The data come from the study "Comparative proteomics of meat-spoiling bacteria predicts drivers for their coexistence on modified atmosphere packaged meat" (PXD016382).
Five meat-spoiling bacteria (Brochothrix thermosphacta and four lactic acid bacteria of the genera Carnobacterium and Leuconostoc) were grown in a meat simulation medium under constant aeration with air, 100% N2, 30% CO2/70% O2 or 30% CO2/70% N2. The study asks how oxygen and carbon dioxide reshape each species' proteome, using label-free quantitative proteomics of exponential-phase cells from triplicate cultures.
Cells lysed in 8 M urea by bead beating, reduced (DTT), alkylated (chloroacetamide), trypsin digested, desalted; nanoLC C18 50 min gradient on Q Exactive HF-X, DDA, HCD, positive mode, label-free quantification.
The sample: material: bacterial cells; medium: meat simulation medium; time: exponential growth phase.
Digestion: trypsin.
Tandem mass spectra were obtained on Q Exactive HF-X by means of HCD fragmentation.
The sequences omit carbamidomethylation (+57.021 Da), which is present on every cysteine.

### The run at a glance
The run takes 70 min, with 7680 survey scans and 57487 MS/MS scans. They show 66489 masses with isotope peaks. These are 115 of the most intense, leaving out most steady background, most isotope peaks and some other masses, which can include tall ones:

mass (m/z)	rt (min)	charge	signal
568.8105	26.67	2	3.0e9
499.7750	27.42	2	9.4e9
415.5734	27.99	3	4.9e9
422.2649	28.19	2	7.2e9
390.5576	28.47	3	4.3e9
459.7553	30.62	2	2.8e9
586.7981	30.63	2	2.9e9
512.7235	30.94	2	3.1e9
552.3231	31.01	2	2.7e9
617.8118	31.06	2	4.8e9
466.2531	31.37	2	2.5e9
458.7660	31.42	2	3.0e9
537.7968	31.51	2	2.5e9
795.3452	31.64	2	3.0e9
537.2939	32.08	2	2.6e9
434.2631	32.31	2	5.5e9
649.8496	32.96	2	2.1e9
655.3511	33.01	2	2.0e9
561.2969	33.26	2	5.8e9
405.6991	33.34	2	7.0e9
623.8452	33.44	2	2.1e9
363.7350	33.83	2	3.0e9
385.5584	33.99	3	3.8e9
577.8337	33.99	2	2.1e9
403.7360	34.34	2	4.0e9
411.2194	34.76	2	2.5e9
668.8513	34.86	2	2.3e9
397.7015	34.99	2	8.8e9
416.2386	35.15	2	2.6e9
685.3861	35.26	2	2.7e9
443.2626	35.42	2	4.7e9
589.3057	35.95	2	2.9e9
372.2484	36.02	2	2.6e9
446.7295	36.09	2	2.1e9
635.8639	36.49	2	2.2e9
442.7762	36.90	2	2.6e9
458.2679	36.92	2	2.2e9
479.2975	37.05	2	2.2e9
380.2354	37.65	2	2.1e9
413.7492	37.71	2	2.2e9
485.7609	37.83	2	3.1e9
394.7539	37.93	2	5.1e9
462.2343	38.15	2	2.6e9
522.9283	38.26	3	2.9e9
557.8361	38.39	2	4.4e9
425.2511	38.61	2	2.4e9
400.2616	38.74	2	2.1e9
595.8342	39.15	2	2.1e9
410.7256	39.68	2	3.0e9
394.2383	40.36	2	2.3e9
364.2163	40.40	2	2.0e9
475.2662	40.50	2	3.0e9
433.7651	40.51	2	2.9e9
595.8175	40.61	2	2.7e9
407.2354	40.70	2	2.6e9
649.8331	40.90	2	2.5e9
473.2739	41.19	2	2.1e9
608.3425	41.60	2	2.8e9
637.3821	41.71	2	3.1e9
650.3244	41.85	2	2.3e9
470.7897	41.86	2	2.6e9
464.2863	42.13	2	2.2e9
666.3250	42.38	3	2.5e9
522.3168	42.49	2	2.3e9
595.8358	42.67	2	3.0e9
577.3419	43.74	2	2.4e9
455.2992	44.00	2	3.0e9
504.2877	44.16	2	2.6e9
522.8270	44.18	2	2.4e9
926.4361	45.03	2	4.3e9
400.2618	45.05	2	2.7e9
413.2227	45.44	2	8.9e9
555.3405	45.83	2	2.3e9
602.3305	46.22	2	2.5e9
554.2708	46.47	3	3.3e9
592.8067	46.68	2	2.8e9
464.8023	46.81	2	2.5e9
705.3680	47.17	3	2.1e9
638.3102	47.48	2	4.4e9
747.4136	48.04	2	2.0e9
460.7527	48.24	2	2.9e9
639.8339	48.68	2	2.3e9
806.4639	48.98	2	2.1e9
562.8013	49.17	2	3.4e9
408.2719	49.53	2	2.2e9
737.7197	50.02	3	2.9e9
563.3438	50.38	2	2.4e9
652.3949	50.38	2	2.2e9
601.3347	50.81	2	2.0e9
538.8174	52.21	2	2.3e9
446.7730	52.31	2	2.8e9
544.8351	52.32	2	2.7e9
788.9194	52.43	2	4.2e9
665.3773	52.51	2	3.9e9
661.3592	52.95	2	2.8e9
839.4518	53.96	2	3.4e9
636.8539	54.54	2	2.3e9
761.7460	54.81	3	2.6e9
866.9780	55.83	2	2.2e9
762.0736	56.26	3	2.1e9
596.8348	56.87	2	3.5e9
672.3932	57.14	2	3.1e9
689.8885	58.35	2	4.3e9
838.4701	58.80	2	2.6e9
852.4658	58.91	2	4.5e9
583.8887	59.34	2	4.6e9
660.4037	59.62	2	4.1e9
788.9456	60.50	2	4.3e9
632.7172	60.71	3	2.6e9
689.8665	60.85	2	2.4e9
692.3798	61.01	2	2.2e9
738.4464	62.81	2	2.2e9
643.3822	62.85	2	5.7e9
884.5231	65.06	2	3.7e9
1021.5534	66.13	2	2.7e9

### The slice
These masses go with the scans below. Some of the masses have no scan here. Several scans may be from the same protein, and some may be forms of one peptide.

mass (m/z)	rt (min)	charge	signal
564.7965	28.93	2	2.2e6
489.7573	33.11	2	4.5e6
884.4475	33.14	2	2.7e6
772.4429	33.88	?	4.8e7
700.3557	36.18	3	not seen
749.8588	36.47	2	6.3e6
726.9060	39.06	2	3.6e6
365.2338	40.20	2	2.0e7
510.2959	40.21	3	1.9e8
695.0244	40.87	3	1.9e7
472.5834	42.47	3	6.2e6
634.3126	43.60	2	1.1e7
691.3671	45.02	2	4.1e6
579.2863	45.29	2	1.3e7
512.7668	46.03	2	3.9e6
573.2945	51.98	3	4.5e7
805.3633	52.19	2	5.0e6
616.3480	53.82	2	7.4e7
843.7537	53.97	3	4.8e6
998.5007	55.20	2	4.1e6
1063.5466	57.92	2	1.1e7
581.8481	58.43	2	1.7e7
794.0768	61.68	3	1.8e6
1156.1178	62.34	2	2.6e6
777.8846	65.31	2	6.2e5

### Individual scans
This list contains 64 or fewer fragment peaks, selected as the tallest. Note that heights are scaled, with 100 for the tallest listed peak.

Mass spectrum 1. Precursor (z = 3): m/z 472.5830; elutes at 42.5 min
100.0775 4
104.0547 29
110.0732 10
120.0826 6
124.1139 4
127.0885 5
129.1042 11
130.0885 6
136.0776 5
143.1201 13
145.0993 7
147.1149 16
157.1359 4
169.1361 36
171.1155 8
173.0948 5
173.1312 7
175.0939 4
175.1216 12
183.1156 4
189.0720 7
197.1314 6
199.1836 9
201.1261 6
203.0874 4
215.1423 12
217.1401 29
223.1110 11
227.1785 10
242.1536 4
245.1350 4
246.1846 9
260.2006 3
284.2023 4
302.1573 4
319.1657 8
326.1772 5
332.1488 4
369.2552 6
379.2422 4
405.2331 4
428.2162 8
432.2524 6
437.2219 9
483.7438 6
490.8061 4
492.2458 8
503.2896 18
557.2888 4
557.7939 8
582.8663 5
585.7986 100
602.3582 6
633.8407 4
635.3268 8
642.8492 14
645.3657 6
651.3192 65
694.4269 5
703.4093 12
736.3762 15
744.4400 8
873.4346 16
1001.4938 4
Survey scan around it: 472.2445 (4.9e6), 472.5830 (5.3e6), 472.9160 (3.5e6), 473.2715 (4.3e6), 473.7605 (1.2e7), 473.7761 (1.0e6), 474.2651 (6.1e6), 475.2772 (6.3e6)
Top candidate: MGLLQHTTEVMR
Probability: 99%
Could also be: none found
Fragment ions: imm(M) (104.0547), imm(H) (110.0732), y1 (175.1216), b2 (189.0720), GLL internal (284.2023), b3 (302.1573), TTE internal (332.1488), y3 (405.2331), y7-H2O 2+ (428.2162), y7 2+ (437.2219), y8-H2O 2+ (492.2458), y9 2+ (557.7939), y11-H2O 2+ (633.8407), y5 (635.3268), y11 2+ (642.8492), y6 (736.3762), y7 (873.4346), y8 (1001.4938)
Looks chimeric with: ELTVALGDK/2 at m/z 473.27, with y1 (147.1149), y3 (319.1657), y4 (432.2524), y5 (503.2896), y6 (602.3582), y7 (703.4093)

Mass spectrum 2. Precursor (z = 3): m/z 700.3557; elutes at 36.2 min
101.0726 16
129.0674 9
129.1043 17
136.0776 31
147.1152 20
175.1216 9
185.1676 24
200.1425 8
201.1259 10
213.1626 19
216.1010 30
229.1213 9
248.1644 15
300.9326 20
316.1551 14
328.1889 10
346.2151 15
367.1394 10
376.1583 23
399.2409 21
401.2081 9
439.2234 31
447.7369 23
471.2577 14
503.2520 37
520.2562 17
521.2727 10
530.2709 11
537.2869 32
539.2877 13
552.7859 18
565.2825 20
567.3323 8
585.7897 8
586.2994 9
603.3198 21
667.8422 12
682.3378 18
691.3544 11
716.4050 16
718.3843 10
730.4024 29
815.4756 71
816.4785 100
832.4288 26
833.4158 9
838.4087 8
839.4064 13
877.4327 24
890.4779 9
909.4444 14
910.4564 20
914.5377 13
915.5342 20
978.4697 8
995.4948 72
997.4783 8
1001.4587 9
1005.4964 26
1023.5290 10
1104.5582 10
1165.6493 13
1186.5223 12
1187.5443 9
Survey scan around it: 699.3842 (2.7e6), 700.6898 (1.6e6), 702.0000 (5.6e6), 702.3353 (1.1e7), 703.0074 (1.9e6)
Top candidate: LERPAYM[+15.9949]QVYNNEQVTK
Probability: 99%
Could also be: none found
Fragment ions: imm(Q) (101.0726), y1-H2O (129.1043), imm(Y) (136.0776), y1 (147.1152), y2 (248.1644), b3 (399.2409), b7 2+ (439.2234), b8 2+ (503.2520), b9 2+ (552.7859), b5 (567.3323), b11-H2O 2+ (682.3378), y6 (718.3843), b6 (730.4024), y7 (832.4288), b7 (877.4327), y8-NH3 (978.4697), y8 (995.4948), b8 (1005.4964), b9 (1104.5582)

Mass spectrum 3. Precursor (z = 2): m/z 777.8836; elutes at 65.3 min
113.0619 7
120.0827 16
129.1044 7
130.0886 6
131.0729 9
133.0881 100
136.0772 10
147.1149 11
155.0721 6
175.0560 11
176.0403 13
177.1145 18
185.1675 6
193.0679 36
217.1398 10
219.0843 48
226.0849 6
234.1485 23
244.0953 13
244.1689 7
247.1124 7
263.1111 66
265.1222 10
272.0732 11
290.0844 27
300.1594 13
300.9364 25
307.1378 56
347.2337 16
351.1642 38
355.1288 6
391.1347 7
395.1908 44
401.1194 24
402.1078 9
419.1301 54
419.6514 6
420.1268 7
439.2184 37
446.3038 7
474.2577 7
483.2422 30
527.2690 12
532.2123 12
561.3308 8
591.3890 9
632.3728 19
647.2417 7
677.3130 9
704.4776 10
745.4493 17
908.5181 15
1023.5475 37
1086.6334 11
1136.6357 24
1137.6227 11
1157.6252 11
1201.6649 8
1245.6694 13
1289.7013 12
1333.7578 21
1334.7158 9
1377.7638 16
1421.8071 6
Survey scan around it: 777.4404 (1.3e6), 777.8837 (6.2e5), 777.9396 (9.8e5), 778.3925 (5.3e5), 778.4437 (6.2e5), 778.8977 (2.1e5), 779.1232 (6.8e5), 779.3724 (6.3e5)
Top candidate: [+27.9949]-M[+15.9949]NEIDYLADVISK
Probability: 90%
Could also be: none found
Fragment ions: y1-H2O (129.1044), y1-NH3 (130.0886), imm(Y) (136.0772), y1 (147.1149), b1 (176.0403), b2-CH4SO (226.0849), y2 (234.1485), b2-H2O (272.0732), b2 (290.0844), LAD internal (300.1594), y3 (347.2337), b3-CH4SO (355.1288), a3 (391.1347), b3-H2O (401.1194), b3-NH3 (402.1078), b3 (419.1301), y4 (446.3038), b4 (532.2123), y5 (561.3308), y6 (632.3728), b5 (647.2417), y7 (745.4493), y8 (908.5181), y9 (1023.5475), y10 (1136.6357)

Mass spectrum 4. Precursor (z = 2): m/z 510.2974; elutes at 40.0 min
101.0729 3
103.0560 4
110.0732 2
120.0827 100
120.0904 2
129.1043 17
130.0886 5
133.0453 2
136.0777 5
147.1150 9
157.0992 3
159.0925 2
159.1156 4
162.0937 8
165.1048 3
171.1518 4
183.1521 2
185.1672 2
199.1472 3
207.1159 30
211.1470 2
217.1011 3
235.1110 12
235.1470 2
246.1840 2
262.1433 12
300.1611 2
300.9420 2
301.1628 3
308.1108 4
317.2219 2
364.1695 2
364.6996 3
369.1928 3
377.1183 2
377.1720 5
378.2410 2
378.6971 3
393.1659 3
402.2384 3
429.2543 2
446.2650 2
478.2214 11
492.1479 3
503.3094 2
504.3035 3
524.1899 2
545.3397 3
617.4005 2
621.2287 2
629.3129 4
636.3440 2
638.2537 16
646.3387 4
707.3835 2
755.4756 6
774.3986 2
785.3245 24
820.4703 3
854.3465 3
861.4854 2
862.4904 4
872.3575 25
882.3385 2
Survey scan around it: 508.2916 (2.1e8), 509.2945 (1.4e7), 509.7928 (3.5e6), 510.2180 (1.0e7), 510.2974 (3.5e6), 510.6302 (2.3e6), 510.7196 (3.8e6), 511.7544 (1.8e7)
Top candidate: not identified

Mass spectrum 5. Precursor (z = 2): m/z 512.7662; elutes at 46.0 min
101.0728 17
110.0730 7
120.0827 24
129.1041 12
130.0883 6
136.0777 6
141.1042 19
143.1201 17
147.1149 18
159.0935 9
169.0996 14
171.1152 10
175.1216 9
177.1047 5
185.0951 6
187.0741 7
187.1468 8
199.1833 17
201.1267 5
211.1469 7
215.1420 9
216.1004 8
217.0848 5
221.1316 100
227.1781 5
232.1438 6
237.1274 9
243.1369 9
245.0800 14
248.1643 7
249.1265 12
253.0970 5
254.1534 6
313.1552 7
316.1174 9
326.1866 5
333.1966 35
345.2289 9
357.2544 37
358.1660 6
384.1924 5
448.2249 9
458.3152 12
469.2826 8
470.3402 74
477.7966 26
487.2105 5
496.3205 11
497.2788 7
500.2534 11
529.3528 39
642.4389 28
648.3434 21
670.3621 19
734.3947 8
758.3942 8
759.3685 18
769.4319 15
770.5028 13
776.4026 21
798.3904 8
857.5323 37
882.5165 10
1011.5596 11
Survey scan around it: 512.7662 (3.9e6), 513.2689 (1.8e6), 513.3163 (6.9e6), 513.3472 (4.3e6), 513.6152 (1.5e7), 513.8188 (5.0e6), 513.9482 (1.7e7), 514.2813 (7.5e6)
Top candidate: TFQSLDWK
Probability: 99%
Could also be: none found
Fragment ions: imm(Q) (101.0728), imm(F) (120.0827), y1-H2O (129.1041), y1-NH3 (130.0883), y1 (147.1149), imm(W) (159.0935), a2 (221.1316), b2 (249.1265), y2 (333.1966), y3 (448.2249), y5 (648.3434), y6-H2O (758.3942), y6 (776.4026)
Looks chimeric with: APSQLAILGR/2 at m/z 513.32, with b2 (169.0996), y1 (175.1216), y2 (232.1438), y3 (345.2289), b4 (384.1924), y4 (458.3152), b5 (497.2788), y5 (529.3528), y6 (642.4389), y7 (770.5028), y8 (857.5323)

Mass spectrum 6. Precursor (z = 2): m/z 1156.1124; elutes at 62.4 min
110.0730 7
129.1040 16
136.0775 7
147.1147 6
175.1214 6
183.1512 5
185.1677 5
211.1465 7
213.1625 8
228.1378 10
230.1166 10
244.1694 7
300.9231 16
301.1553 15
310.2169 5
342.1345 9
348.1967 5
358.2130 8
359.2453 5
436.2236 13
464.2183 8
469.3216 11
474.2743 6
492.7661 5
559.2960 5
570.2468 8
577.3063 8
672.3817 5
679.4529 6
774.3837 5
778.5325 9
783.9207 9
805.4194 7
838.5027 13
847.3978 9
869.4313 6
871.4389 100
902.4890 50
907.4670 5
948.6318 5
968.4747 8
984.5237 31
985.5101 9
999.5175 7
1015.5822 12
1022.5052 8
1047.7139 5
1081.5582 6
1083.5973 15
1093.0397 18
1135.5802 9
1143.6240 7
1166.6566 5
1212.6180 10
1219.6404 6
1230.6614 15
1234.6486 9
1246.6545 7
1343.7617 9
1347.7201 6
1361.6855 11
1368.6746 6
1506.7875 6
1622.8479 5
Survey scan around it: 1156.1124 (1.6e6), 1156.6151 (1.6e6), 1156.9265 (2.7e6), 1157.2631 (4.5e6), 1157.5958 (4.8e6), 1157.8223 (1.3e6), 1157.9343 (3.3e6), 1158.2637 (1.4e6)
Top candidate: TQAYLLDYLSQLPQANM[+15.9949]VVK
Probability: 90%
Could also be: none found
Fragment ions: y1-H2O (129.1040), imm(Y) (136.0775), y1 (147.1147), b2 (230.1166), b3 (301.1553), AYL internal (348.1967), a4 (436.2236), b4 (464.2183), b5-H2O (559.2960), b5 (577.3063), y12 2+ (672.3817), b7 (805.4194), y8 (902.4890), b8 (968.4747), y9 (1015.5822), b9 (1081.5582), y10 (1143.6240), y11 (1230.6614), y12 (1343.7617), b13 (1506.7875)

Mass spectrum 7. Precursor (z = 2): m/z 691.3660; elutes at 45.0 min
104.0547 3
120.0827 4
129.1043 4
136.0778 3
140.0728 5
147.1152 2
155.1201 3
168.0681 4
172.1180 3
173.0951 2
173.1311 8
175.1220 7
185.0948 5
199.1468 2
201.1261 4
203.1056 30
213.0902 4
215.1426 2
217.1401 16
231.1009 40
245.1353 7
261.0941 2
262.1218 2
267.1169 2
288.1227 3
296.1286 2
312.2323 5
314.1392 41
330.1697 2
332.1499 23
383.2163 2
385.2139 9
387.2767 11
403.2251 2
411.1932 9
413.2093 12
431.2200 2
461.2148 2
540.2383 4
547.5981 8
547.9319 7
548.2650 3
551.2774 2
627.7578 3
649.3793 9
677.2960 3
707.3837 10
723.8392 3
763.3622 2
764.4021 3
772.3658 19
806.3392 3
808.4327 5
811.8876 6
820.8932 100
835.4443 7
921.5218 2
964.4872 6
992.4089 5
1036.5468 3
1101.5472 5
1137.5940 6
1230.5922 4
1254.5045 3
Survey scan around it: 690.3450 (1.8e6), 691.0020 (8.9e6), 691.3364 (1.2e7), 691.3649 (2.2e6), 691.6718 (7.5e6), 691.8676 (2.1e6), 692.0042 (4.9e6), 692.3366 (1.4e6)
Top candidate: MLTDLTPQTAYK
Probability: 90%
Could also be: none found
Fragment ions: imm(M) (104.0547), y1-H2O (129.1043), imm(Y) (136.0778), y1 (147.1152), a2 (217.1401), b2 (245.1353), b4 (461.2148), y6 (707.3837), y7 (808.4327), y8 (921.5218), y9 (1036.5468), y10 (1137.5940)
Looks chimeric with: TETVPPTDEHEADFDIVR/3 at m/z 691.00, with y1 (175.1220), b2 (231.1009), b3 (332.1499), y3 (387.2767), b4 (431.2200), y5 (649.3793), y6 (764.4021), y7 (835.4443), y8 (964.4872), y9 (1101.5472), y10 (1230.5922)

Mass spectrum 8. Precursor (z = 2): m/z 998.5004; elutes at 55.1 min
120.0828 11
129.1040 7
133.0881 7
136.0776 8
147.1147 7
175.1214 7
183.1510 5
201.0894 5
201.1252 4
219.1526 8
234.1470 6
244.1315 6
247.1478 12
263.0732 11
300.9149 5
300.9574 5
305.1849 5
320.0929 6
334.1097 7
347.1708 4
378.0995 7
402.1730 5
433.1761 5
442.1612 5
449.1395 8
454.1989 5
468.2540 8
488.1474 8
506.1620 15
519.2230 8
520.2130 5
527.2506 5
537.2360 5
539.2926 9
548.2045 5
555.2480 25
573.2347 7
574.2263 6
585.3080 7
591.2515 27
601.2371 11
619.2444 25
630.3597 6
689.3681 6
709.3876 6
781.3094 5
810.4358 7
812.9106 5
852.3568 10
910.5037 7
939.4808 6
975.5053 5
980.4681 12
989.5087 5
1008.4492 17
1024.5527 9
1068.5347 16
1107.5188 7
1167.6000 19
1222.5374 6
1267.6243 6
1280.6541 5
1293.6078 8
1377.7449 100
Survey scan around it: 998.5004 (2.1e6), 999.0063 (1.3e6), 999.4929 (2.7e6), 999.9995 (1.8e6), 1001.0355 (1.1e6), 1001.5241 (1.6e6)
Top candidate: ADM[+15.9949]DGLPIVEETGLAYASK
Probability: 99%
Could also be: none found
Fragment ions: y1-H2O (129.1040), imm(Y) (136.0776), y1 (147.1147), y2 (234.1470), DM[+15.9949] internal (263.0732), y3 (305.1849), M[+15.9949]DG internal (320.0929), b3 (334.1097), DM[+15.9949]D internal (378.0995), M[+15.9949]DGL internal (433.1761), b5-CH4SO (442.1612), b4 (449.1395), y4 (468.2540), b5-H2O (488.1474), b5 (506.1620), y5 (539.2926), b6-CH4SO (555.2480), a6 (591.2515), b6-H2O (601.2371), b6 (619.2444), y13 2+ (689.3681), y7 (709.3876), y8 (810.4358), y9 (939.4808), y10 (1068.5347), y11 (1167.6000), y12 (1280.6541), y13 (1377.7449)

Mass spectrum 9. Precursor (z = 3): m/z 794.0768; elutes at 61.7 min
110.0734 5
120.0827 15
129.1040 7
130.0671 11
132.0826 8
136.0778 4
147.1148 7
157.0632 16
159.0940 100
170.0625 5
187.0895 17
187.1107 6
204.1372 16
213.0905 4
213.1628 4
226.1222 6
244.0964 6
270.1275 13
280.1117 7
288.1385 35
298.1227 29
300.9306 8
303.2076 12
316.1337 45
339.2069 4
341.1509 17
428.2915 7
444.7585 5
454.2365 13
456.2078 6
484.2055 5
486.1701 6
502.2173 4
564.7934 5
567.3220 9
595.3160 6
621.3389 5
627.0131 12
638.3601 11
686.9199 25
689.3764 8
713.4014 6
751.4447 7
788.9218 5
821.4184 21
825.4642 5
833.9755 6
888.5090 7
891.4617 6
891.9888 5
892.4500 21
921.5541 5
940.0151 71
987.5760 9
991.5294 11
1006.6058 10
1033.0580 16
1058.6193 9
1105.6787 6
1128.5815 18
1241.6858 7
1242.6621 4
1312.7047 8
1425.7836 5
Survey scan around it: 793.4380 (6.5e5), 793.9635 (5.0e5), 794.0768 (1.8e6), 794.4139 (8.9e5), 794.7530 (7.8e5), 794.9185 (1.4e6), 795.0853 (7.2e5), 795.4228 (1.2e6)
Top candidate: EWWPDQILALHVAPEYEVGK
Probability: 90%
Could also be: none found
Fragment ions: imm(H) (110.0734), y1-H2O (129.1040), imm(Y) (136.0778), y1 (147.1148), imm(W) (159.0940), y2-NH3 (187.1107), y2 (204.1372), PD internal (213.0905), DQ internal (244.0964), a2 (288.1385), b2-H2O (298.1227), y3 (303.2076), b2 (316.1337), PDQ internal (341.1509), PDQI internal (454.2365), b3-H2O (484.2055), b3 (502.2173), y10 2+ (564.7934), PDQIL internal (567.3220), y5 (595.3160), y11 2+ (621.3389), y17 3+ (627.0131), PDQILA internal (638.3601), y13 2+ (713.4014), y7 (821.4184), y15-NH3 2+ (825.4642), y15 2+ (833.9755), y8 (892.4500), y17 2+ (940.0151), y9 (991.5294), y18 2+ (1033.0580), y10 (1128.5815), y11 (1241.6858), y12 (1312.7047), y13 (1425.7836)

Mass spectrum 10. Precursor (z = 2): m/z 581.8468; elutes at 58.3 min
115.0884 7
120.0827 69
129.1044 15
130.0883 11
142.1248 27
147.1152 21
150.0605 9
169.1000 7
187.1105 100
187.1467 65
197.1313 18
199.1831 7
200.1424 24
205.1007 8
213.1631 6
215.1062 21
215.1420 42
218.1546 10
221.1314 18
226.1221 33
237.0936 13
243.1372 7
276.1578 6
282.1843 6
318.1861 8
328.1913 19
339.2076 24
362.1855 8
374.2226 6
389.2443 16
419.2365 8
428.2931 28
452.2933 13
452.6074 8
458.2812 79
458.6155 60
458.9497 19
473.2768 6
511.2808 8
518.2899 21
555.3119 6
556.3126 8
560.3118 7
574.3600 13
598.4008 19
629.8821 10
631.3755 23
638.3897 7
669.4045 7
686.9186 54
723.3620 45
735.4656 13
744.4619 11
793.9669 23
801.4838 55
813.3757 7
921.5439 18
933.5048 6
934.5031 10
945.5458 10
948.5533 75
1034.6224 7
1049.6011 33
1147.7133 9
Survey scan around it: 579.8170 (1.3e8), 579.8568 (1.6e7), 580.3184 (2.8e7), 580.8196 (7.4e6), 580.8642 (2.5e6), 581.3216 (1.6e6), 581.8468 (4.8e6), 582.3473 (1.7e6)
Top candidate: ITFGLIELEK
Probability: 99%
Could also be: none found
Fragment ions: imm(F) (120.0827), y1-H2O (129.1044), y1-NH3 (130.0883), y1 (147.1152), a2 (187.1467), b2-H2O (197.1313), b2 (215.1420), y2 (276.1578), FGL internal (318.1861), y3 (389.2443), b4 (419.2365), y4 (518.2899), y5 (631.3755), y6 (744.4619), y7 (801.4838), y8 (948.5533), y9 (1049.6011)

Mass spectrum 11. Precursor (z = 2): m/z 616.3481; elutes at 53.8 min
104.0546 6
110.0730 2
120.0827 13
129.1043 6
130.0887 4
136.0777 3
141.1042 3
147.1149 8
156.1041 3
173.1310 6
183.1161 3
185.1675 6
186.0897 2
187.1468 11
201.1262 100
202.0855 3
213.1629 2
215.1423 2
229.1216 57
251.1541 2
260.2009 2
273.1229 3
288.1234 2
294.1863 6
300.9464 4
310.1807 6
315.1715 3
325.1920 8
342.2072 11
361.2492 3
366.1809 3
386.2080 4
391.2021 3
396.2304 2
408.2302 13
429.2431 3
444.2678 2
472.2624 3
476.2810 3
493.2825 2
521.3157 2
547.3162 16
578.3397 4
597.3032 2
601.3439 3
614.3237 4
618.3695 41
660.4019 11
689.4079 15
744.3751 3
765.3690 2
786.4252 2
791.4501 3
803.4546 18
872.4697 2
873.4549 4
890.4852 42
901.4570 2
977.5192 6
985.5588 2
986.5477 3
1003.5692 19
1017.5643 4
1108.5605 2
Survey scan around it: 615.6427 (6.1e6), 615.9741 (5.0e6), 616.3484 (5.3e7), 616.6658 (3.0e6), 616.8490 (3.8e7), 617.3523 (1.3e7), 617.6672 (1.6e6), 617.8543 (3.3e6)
Top candidate: DILSNAPINFK
Probability: 99%
Could also be: none found
Fragment ions: imm(F) (120.0827), y1-H2O (129.1043), y1-NH3 (130.0887), y1 (147.1149), NA internal (186.0897), a2 (201.1262), SN internal (202.0855), b2 (229.1216), SNA internal (273.1229), y2 (294.1863), LSN internal (315.1715), PIN internal (325.1920), b3 (342.2072), LSNA internal (386.2080), y3-NH3 (391.2021), NAPI internal (396.2304), y3 (408.2302), b4 (429.2431), PINF internal (472.2624), y9-H2O 2+ (493.2825), y4 (521.3157), y5-NH3 (601.3439), b6 (614.3237), y5 (618.3695), y6 (689.4079), y7-NH3 (786.4252), y7 (803.4546), y8-H2O (872.4697), y8-NH3 (873.4549), y8 (890.4852), y9-H2O (985.5588), y9-NH3 (986.5477), y9 (1003.5692)

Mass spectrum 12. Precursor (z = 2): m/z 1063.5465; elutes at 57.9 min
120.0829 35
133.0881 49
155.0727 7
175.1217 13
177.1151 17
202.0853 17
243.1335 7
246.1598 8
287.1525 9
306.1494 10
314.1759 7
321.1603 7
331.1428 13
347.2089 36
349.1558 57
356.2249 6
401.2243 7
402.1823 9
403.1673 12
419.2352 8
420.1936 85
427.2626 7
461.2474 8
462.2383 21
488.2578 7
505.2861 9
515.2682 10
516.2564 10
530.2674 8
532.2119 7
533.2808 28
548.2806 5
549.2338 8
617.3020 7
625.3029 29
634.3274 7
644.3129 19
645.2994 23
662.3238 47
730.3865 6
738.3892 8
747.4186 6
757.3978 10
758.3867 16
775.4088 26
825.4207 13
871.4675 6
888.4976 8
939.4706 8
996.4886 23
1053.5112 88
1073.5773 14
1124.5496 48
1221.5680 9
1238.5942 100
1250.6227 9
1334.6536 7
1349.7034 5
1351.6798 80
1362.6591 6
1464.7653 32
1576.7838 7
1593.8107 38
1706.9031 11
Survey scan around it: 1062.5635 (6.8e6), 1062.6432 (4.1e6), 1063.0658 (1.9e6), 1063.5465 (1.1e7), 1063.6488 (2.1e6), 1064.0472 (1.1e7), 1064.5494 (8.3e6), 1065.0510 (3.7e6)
Top candidate: NSFAIEIINAGGNSIYDTAR
Probability: 99%
Could also be: none found
Fragment ions: imm(F) (120.0829), y1 (175.1217), b2 (202.0853), y2 (246.1598), SFA internal (306.1494), AIE internal (314.1759), a3 (321.1603), b3-H2O (331.1428), y3 (347.2089), b3 (349.1558), IEI internal (356.2249), b4-H2O (402.1823), b4-NH3 (403.1673), SFAI internal (419.2352), b4 (420.1936), AIEI internal (427.2626), FAIE internal (461.2474), y4 (462.2383), a5 (505.2861), b5-H2O (515.2682), b5-NH3 (516.2564), b5 (533.2808), y5 (625.3029), a6 (634.3274), b6-H2O (644.3129), b6-NH3 (645.2994), b6 (662.3238), y6 (738.3892), a7 (747.4186), b7-H2O (757.3978), b7-NH3 (758.3867), b7 (775.4088), y7 (825.4207), b8-NH3 (871.4675), b8 (888.4976), y8 (939.4706), y9 (996.4886), y10 (1053.5112), b10 (1073.5773), y11 (1124.5496), y12-NH3 (1221.5680), y12 (1238.5942), y13-NH3 (1334.6536), y13 (1351.6798), y14 (1464.7653), y15-NH3 (1576.7838), y15 (1593.8107), y16 (1706.9031)

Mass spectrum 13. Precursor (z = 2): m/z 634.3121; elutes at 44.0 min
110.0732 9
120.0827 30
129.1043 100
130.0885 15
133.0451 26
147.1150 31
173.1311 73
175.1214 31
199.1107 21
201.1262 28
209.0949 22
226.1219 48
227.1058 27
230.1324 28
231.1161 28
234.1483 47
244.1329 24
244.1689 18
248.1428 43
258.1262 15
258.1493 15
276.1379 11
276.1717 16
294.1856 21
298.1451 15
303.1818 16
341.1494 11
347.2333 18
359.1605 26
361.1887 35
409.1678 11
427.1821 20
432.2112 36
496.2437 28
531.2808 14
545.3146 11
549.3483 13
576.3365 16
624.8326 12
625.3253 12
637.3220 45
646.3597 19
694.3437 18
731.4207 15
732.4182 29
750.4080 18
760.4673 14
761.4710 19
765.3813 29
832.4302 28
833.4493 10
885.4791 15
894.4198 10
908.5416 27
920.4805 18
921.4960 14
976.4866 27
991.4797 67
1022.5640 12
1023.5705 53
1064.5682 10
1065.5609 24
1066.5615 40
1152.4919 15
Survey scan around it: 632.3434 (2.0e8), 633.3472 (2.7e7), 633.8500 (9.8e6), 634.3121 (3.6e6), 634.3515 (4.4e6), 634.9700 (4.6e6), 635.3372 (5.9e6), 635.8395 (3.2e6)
Top candidate: QFPEAYVPCR via the M+1 peak
Probability: 99%
Could also be: none found
Fragment ions: imm(F) (120.0827), imm(C(cam)) (133.0451), y1 (175.1214), a2 (248.1428), b2-H2O (258.1262), b2 (276.1379), y3 (432.2112), y8 2+ (496.2437), y4 (531.2808), y5 (694.3437), y6 (765.3813), y7 (894.4198), y8 (991.4797)

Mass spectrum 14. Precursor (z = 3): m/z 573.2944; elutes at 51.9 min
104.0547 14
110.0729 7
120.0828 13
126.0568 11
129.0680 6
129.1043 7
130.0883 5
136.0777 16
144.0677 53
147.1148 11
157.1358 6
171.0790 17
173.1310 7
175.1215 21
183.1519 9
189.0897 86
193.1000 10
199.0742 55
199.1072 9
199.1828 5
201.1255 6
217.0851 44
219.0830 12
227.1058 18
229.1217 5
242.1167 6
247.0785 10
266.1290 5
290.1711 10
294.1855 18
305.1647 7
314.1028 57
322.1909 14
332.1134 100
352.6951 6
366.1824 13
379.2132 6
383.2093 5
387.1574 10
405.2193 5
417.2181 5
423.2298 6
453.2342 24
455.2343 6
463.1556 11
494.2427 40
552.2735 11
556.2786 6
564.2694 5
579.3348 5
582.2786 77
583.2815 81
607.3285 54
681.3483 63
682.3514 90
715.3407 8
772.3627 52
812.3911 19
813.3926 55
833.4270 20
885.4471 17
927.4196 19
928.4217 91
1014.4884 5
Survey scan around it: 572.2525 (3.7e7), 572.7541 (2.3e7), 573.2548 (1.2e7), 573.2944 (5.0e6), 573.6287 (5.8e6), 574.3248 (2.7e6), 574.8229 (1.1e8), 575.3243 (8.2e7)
Top candidate: DLHQIPELGYEEFK
Probability: 99%
Could also be: none found
Fragment ions: imm(H) (110.0729), imm(F) (120.0828), y1-H2O (129.1043), y1-NH3 (130.0883), imm(Y) (136.0777), y1 (147.1148), a2 (201.1255), b2 (229.1217), y2 (294.1855), b6 2+ (352.6951), b3 (366.1824), LHQ internal (379.2132), y3-H2O (405.2193), b7 2+ (417.2181), y3 (423.2298), b4 (494.2427), y4 (552.2735), y9 2+ (556.2786), a5 (579.3348), b5 (607.3285), y5 (715.3407), y6 (772.3627), b7 (833.4270), y7 (885.4471), y8 (1014.4884)

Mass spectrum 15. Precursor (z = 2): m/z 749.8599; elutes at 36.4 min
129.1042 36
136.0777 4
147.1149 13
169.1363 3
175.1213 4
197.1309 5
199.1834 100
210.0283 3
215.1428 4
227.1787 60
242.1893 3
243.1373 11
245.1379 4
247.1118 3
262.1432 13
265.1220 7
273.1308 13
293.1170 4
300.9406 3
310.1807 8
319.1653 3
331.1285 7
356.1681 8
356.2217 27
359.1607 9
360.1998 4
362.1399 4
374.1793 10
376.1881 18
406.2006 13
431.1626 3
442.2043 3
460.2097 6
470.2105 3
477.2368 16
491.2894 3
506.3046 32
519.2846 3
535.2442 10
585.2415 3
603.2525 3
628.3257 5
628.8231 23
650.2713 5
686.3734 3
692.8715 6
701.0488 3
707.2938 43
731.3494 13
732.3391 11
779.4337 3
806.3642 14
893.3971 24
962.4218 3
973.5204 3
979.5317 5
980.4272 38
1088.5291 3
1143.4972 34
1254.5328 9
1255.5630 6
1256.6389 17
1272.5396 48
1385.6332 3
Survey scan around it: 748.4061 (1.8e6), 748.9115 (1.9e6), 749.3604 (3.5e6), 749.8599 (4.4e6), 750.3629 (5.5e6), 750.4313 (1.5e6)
Top candidate: IIEYSSVGDESGDK
Probability: 99%
Could also be: none found
Fragment ions: y1-H2O (129.1042), imm(Y) (136.0777), y1 (147.1149), a2 (199.1834), IE-CO internal (215.1428), b2 (227.1787), IE internal (243.1373), y2 (262.1432), EY-CO internal (265.1220), EY internal (293.1170), y3 (319.1653), b3 (356.2217), SVGD internal (359.1607), y4 (406.2006), a4 (491.2894), b4 (519.2846), y5 (535.2442), y6 (650.2713), y7 (707.2938), y8 (806.3642), y9 (893.3971), y10-H2O (962.4218), y10 (980.4272), y11 (1143.4972), y12-H2O (1254.5328), y12 (1272.5396), y13 (1385.6332)

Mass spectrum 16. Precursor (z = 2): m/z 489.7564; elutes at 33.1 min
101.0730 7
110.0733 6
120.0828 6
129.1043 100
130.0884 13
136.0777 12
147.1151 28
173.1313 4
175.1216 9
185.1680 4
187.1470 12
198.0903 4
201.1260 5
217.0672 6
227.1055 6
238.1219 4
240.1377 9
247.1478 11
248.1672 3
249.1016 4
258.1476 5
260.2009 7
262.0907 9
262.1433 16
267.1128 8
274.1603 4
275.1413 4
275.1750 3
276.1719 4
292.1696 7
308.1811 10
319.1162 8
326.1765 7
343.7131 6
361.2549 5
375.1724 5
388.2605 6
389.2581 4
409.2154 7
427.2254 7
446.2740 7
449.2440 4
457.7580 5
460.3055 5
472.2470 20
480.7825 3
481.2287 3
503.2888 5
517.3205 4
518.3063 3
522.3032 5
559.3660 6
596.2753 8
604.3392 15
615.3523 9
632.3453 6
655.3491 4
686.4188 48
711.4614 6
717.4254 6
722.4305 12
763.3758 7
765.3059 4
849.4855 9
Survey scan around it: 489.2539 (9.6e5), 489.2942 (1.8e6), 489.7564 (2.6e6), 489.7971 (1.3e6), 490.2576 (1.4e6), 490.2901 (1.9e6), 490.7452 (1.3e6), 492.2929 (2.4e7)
Top candidate: M[+15.9949]NLTDLQK
Probability: 99%
Could also be: none found
Fragment ions: imm(Q) (101.0730), y1-H2O (129.1043), y1-NH3 (130.0884), y1 (147.1151), b2-CH4SO (198.0903), y2-NH3 (258.1476), b2 (262.0907), y2 (275.1750), b3 (375.1724), y3 (388.2605), prec-CH4SO 2+ (457.7580), y4 (503.2888), y5 (604.3392), y6 (717.4254)

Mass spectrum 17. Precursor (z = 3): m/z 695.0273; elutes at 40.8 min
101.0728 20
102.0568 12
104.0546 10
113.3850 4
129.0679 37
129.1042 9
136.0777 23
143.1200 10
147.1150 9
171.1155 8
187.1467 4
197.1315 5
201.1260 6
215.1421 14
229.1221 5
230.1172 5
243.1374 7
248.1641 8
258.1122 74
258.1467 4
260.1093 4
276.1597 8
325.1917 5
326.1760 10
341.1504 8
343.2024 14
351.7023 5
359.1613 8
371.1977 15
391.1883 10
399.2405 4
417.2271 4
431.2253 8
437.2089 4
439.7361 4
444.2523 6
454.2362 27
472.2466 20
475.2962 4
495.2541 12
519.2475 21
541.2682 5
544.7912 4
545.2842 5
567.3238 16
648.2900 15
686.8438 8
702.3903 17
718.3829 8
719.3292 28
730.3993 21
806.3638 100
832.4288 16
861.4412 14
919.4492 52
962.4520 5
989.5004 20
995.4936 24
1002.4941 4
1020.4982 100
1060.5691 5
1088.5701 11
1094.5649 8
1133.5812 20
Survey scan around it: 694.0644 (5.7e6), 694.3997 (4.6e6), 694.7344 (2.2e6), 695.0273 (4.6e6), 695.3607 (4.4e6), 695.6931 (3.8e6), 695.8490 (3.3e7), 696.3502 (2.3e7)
Relative to scan 2, the neutral mass is about 15.99 Da lighter. Recurring here: scan 2's b3, b6, y1, y2, y6, y7 and y8. Shifted by that mass, divided by the ion's charge: that scan's b7 to 861.4412, b7 2+ to 431.2253, b8 to 989.5004, b8 2+ to 495.2541, b9 to 1088.5701.
Top candidate: LERPAYMQVYNNEQVTK
Probability: 99%
Could also be: none found
Fragment ions: imm(Q) (101.0728), imm(E) (102.0568), imm(M) (104.0546), y1-H2O (129.1042), imm(Y) (136.0777), y1 (147.1150), a2 (215.1421), b2 (243.1374), y2 (248.1641), b3 (399.2405), b7 2+ (431.2253), y4 (475.2962), b8 2+ (495.2541), b9 2+ (544.7912), y6 (718.3829), b6 (730.3993), y7 (832.4288), b7 (861.4412), b8 (989.5004), y8 (995.4936), a9 (1060.5691), b9 (1088.5701), y9 (1094.5649)
Looks chimeric with: GAEITISAEGADEK/2 at m/z 695.85, with b2 (129.0679), b3 (258.1122), y2 (276.1597), b4 (371.1977), y3 (391.1883), b5 (472.2466), y5 (519.2475), y6 (648.2900), y7 (719.3292), y8 (806.3638), y9 (919.4492), y10 (1020.4982), y11 (1133.5812)

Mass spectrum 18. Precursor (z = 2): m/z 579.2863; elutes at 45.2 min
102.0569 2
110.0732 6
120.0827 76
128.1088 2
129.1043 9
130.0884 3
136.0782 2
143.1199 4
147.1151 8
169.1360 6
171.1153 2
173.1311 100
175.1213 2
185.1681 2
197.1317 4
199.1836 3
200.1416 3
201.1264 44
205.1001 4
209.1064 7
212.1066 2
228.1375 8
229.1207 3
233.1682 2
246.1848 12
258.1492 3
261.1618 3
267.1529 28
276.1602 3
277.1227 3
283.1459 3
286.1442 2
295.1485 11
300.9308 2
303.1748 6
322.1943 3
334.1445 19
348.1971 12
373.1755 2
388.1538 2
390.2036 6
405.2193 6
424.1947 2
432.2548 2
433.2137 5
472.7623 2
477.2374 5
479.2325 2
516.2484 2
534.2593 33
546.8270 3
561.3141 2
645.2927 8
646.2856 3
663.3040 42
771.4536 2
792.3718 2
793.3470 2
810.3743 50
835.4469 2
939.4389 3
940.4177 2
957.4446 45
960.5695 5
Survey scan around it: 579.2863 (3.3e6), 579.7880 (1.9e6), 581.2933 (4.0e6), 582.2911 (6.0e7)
Top candidate: SLFFEGSNEK
Probability: 99%
Could also be: none found
Fragment ions: imm(E) (102.0569), imm(F) (120.0827), y1-H2O (129.1043), y1-NH3 (130.0884), y1 (147.1151), a2 (173.1311), b2 (201.1264), LF-CO internal (233.1682), y2-H2O (258.1492), LF internal (261.1618), FF-CO internal (267.1529), y2 (276.1602), FE internal (277.1227), FF internal (295.1485), FEG internal (334.1445), b3 (348.1971), y3-NH3 (373.1755), EGSN internal (388.1538), y3 (390.2036), FFE internal (424.1947), y4 (477.2374), y5-H2O (516.2484), y5 (534.2593), y6-H2O (645.2927), y6 (663.3040), y7-NH3 (793.3470), y7 (810.3743), y8-H2O (939.4389), y8-NH3 (940.4177), y8 (957.4446)

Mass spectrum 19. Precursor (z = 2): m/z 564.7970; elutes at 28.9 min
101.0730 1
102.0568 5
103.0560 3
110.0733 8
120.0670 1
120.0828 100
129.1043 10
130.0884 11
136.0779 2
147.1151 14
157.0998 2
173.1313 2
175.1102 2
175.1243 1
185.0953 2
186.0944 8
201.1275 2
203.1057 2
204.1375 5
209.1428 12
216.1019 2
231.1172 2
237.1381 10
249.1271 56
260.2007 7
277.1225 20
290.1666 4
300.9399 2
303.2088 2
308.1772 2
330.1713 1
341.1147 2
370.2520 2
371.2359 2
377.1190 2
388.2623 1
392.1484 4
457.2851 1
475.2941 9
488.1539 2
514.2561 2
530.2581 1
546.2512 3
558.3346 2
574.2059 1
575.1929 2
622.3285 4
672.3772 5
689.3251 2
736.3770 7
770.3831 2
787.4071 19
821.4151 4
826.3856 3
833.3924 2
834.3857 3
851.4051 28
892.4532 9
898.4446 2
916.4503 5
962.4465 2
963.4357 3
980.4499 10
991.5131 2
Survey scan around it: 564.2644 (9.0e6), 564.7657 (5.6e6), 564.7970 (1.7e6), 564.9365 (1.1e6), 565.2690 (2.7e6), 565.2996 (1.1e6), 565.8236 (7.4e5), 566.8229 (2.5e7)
Compared with scan 9, this peptide measures about 1251.63 Da lighter. Shared peaks include that scan's y1, y2, y3, y7 and y8.
Top candidate: HVAPEYEVGK
Probability: 99%
Could also be: none found
Fragment ions: imm(E) (102.0568), imm(H) (110.0733), y1-H2O (129.1043), y1-NH3 (130.0884), imm(Y) (136.0779), y1 (147.1151), y2 (204.1375), a2 (209.1428), b2 (237.1381), b3-H2O (290.1666), y3 (303.2088), b3 (308.1772), y7 (821.4151), b7 (826.3856), y8 (892.4532)

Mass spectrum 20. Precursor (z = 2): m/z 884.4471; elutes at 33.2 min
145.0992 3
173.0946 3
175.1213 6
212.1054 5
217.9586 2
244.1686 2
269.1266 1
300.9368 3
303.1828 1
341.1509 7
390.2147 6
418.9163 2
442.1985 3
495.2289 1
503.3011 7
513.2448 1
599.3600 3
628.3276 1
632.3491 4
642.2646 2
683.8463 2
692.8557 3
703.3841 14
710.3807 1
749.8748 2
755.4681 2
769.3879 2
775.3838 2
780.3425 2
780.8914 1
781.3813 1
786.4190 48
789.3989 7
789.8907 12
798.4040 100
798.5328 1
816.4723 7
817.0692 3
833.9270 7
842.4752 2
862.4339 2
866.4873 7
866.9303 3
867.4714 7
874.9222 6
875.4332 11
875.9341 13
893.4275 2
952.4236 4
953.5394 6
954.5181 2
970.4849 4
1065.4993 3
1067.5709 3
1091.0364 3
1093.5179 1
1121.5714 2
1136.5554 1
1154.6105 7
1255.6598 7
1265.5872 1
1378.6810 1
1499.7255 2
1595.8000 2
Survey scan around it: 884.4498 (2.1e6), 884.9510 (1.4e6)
Top candidate: TAPNETSNHIAELSQR
Probability: 99%
Could also be: none found
Fragment ions: a2 (145.0992), b2 (173.0946), y1 (175.1213), PN internal (212.1054), y2 (303.1828), PNE internal (341.1509), y3 (390.2147), PNET internal (442.1985), b5-H2O (495.2289), y4 (503.3011), b5 (513.2448), y11 2+ (628.3276), y5 (632.3491), y12-H2O 2+ (683.8463), y12 2+ (692.8557), y6 (703.3841), y13 2+ (749.8748), y14-H2O 2+ (789.3989), y14-NH3 2+ (789.8907), y14 2+ (798.4040), y7 (816.4723), y15 2+ (833.9270), prec-H2O 2+ (875.4332), prec-NH3 2+ (875.9341), b9 (952.4236), y8 (953.5394), b10 (1065.4993), y9 (1067.5709), b11 (1136.5554), y10 (1154.6105), y11 (1255.6598), b12 (1265.5872), b13 (1378.6810), y14 (1595.8000)

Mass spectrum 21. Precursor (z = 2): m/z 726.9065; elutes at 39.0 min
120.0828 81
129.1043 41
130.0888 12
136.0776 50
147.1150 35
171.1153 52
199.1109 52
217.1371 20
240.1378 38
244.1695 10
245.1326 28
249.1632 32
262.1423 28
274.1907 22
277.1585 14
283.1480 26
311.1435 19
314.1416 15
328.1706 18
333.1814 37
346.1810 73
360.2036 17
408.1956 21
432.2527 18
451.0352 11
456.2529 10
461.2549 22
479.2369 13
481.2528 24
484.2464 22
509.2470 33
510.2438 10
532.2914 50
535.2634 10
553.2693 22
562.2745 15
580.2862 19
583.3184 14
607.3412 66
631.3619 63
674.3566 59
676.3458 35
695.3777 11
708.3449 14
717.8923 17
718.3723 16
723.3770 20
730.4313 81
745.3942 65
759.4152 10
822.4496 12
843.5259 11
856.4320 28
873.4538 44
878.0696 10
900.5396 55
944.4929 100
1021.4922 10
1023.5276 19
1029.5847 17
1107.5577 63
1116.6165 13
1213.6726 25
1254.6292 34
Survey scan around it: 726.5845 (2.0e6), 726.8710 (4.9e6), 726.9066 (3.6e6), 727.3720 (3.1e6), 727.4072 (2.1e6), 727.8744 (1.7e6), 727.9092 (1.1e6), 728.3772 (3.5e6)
Top candidate: [-18.0106]-EKPSEGIVVATGAGR
Probability: 65%
Could also be: none of these 35%
Fragment ions: b2 (240.1378), PSE internal (314.1416), y4 (360.2036), y5 (461.2549), PSEGI internal (484.2464), y6 (532.2914), b5-H2O (535.2634), b5 (553.2693), PSEGIV internal (583.3184), y13 2+ (607.3412), y7 (631.3619), a7 (695.3777), prec-H2O 2+ (717.8923), b7 (723.3770), y8 (730.4313), b8 (822.4496), y10 (900.5396), y11 (1029.5847), y12 (1116.6165), y13 (1213.6726)

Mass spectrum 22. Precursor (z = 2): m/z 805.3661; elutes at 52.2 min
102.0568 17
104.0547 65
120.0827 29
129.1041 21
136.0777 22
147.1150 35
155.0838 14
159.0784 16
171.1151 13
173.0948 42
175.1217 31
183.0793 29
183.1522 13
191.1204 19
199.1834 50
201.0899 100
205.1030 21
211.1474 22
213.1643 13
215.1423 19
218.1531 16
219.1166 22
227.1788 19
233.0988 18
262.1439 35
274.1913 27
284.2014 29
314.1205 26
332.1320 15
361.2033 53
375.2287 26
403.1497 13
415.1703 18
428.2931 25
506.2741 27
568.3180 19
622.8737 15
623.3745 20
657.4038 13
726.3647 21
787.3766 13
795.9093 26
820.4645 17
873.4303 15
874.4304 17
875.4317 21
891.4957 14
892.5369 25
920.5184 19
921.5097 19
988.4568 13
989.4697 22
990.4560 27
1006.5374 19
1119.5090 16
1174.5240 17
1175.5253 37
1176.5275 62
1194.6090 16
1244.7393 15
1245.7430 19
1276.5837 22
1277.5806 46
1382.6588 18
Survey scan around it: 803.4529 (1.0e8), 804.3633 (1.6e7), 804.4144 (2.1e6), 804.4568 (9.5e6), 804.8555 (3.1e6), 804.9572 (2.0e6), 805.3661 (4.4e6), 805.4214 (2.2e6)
Top candidate: EAMTGEDFGYMLDK via the M+3 peak
Probability: 90%
Could also be: none found
Fragment ions: a1 (102.0568), imm(M) (104.0547), imm(F) (120.0827), y1-H2O (129.1041), imm(Y) (136.0777), y1 (147.1150), a2 (173.0948), b2-H2O (183.0793), b2 (201.0899), y2 (262.1439), b3-H2O (314.1205), b3 (332.1320), y3 (375.2287), TGED internal (403.1497), b4-H2O (415.1703), y4 (506.2741), y6 (726.3647), y7 (873.4303), y7 isotope (874.4304), y7 2nd isotope (875.4317), y8 (988.4568), y10 (1174.5240), y10 isotope (1175.5253), y10 2nd isotope (1176.5275)

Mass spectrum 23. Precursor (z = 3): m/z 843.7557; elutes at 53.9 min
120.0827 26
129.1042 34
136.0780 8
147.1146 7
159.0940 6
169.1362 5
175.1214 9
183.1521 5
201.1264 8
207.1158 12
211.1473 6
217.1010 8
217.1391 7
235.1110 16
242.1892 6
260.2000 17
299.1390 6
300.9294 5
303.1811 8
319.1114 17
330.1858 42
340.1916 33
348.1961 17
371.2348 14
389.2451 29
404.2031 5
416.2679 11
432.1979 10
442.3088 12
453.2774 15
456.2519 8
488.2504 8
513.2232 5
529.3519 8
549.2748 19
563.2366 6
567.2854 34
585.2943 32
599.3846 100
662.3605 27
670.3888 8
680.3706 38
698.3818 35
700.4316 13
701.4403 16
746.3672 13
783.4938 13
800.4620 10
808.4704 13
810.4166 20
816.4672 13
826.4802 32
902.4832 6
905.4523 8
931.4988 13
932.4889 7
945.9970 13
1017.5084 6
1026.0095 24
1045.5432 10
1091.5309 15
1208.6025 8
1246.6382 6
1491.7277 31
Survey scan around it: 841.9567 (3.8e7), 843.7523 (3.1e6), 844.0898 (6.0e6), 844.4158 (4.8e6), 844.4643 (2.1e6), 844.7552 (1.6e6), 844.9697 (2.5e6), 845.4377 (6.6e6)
Top candidate: FSLMCSAIKPADYNDDTALLQR
Probability: 99%
Could also be: none found
Fragment ions: imm(F) (120.0827), imm(Y) (136.0780), y1 (175.1214), a2 (207.1158), b2-H2O (217.1010), b2 (235.1110), y2 (303.1811), CSA internal (319.1114), b3-H2O (330.1858), b3 (348.1961), y3 (416.2679), CSAI internal (432.1979), y4 (529.3519), y6 (701.4403), y13 2+ (746.3672), y14 2+ (810.4166), y7 (816.4672), y16 2+ (902.4832), y8 (931.4988), y17 2+ (945.9970), y18 2+ (1026.0095), y9 (1045.5432), y19 2+ (1091.5309), y10 (1208.6025), y13 (1491.7277)

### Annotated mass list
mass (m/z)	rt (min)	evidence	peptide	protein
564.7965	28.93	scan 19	HVAPEYEVGK	N-acetyldiaminopimelate deacetylase (A0A1D2LED5)
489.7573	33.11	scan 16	M[+15.9949]NLTDLQK	N-acetyldiaminopimelate deacetylase (A0A1D2LED5)
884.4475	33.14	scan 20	TAPNETSNHIAELSQR	HD domain-containing protein (A0A1D2L385)
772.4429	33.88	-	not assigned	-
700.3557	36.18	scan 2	LERPAYM[+15.9949]QVYNNEQVTK	N-acetyldiaminopimelate deacetylase (A0A1D2LED5)
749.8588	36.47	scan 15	IIEYSSVGDESGDK	HD domain-containing protein (A0A1D2L385)
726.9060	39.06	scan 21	[-18.0106]-EKPSEGIVVATGAGR (uncertain)	groES, if the peptide is right
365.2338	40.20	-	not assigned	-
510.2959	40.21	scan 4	not assigned	-
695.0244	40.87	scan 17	LERPAYMQVYNNEQVTK	N-acetyldiaminopimelate deacetylase (A0A1D2LED5)
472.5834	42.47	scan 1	MGLLQHTTEVMR	HD domain-containing protein (A0A1D2L385)
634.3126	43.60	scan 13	QFPEAYVPCR via the M+1 peak	N-acetyldiaminopimelate deacetylase (A0A1D2LED5)
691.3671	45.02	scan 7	MLTDLTPQTAYK	HD domain-containing protein (A0A1D2L385)
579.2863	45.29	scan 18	SLFFEGSNEK	HD domain-containing protein (A0A1D2L385)
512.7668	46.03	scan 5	TFQSLDWK	HD domain-containing protein (A0A1D2L385)
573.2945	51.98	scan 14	DLHQIPELGYEEFK	N-acetyldiaminopimelate deacetylase (A0A1D2LED5)
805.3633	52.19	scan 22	EAMTGEDFGYMLDK via the M+3 peak	N-acetyldiaminopimelate deacetylase (A0A1D2LED5)
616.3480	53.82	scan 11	DILSNAPINFK	Uncharacterized protein (A0A1D2L3V5)
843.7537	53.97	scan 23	FSLMCSAIKPADYNDDTALLQR	HD domain-containing protein (A0A1D2L385)
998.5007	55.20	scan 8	ADM[+15.9949]DGLPIVEETGLAYASK	N-acetyldiaminopimelate deacetylase (A0A1D2LED5)
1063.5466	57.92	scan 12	NSFAIEIINAGGNSIYDTAR	Uncharacterized protein (A0A1D2L3V5)
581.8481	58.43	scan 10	ITFGLIELEK	HD domain-containing protein (A0A1D2L385)
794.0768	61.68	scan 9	EWWPDQILALHVAPEYEVGK	N-acetyldiaminopimelate deacetylase (A0A1D2LED5)
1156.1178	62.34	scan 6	TQAYLLDYLSQLPQANM[+15.9949]VVK	N-acetyldiaminopimelate deacetylase (A0A1D2LED5)
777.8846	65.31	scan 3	[+27.9949]-M[+15.9949]NEIDYLADVISK	Uncharacterized protein (A0A1D2L3V5)

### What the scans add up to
- Scans 1, 5, 7, 10, 15, 18, 20 and 23: 8 peptides of HD domain-containing protein (BTBSAS_60087, A0A1D2L385). These scans cover residues 5-14, 26-35, 133-154, 209-220, 245-252, 254-265, 267-282 and 309-322 of its 420 residues.
- Scans 2, 6, 8, 9, 13, 14, 16, 17, 19 and 22: 9 peptides of N-acetyldiaminopimelate deacetylase (CNY62_08965, A0A1D2LED5). These scans cover residues 1-8, 12-45, 68-86, 144-163, 282-298 and 307-330 of its 374 residues.
- Scans 3, 11 and 12: 3 peptides of Uncharacterized protein (CNY62_12190, A0A1D2L3V5). These scans cover residues 1-33 and 39-49 of its 91 residues.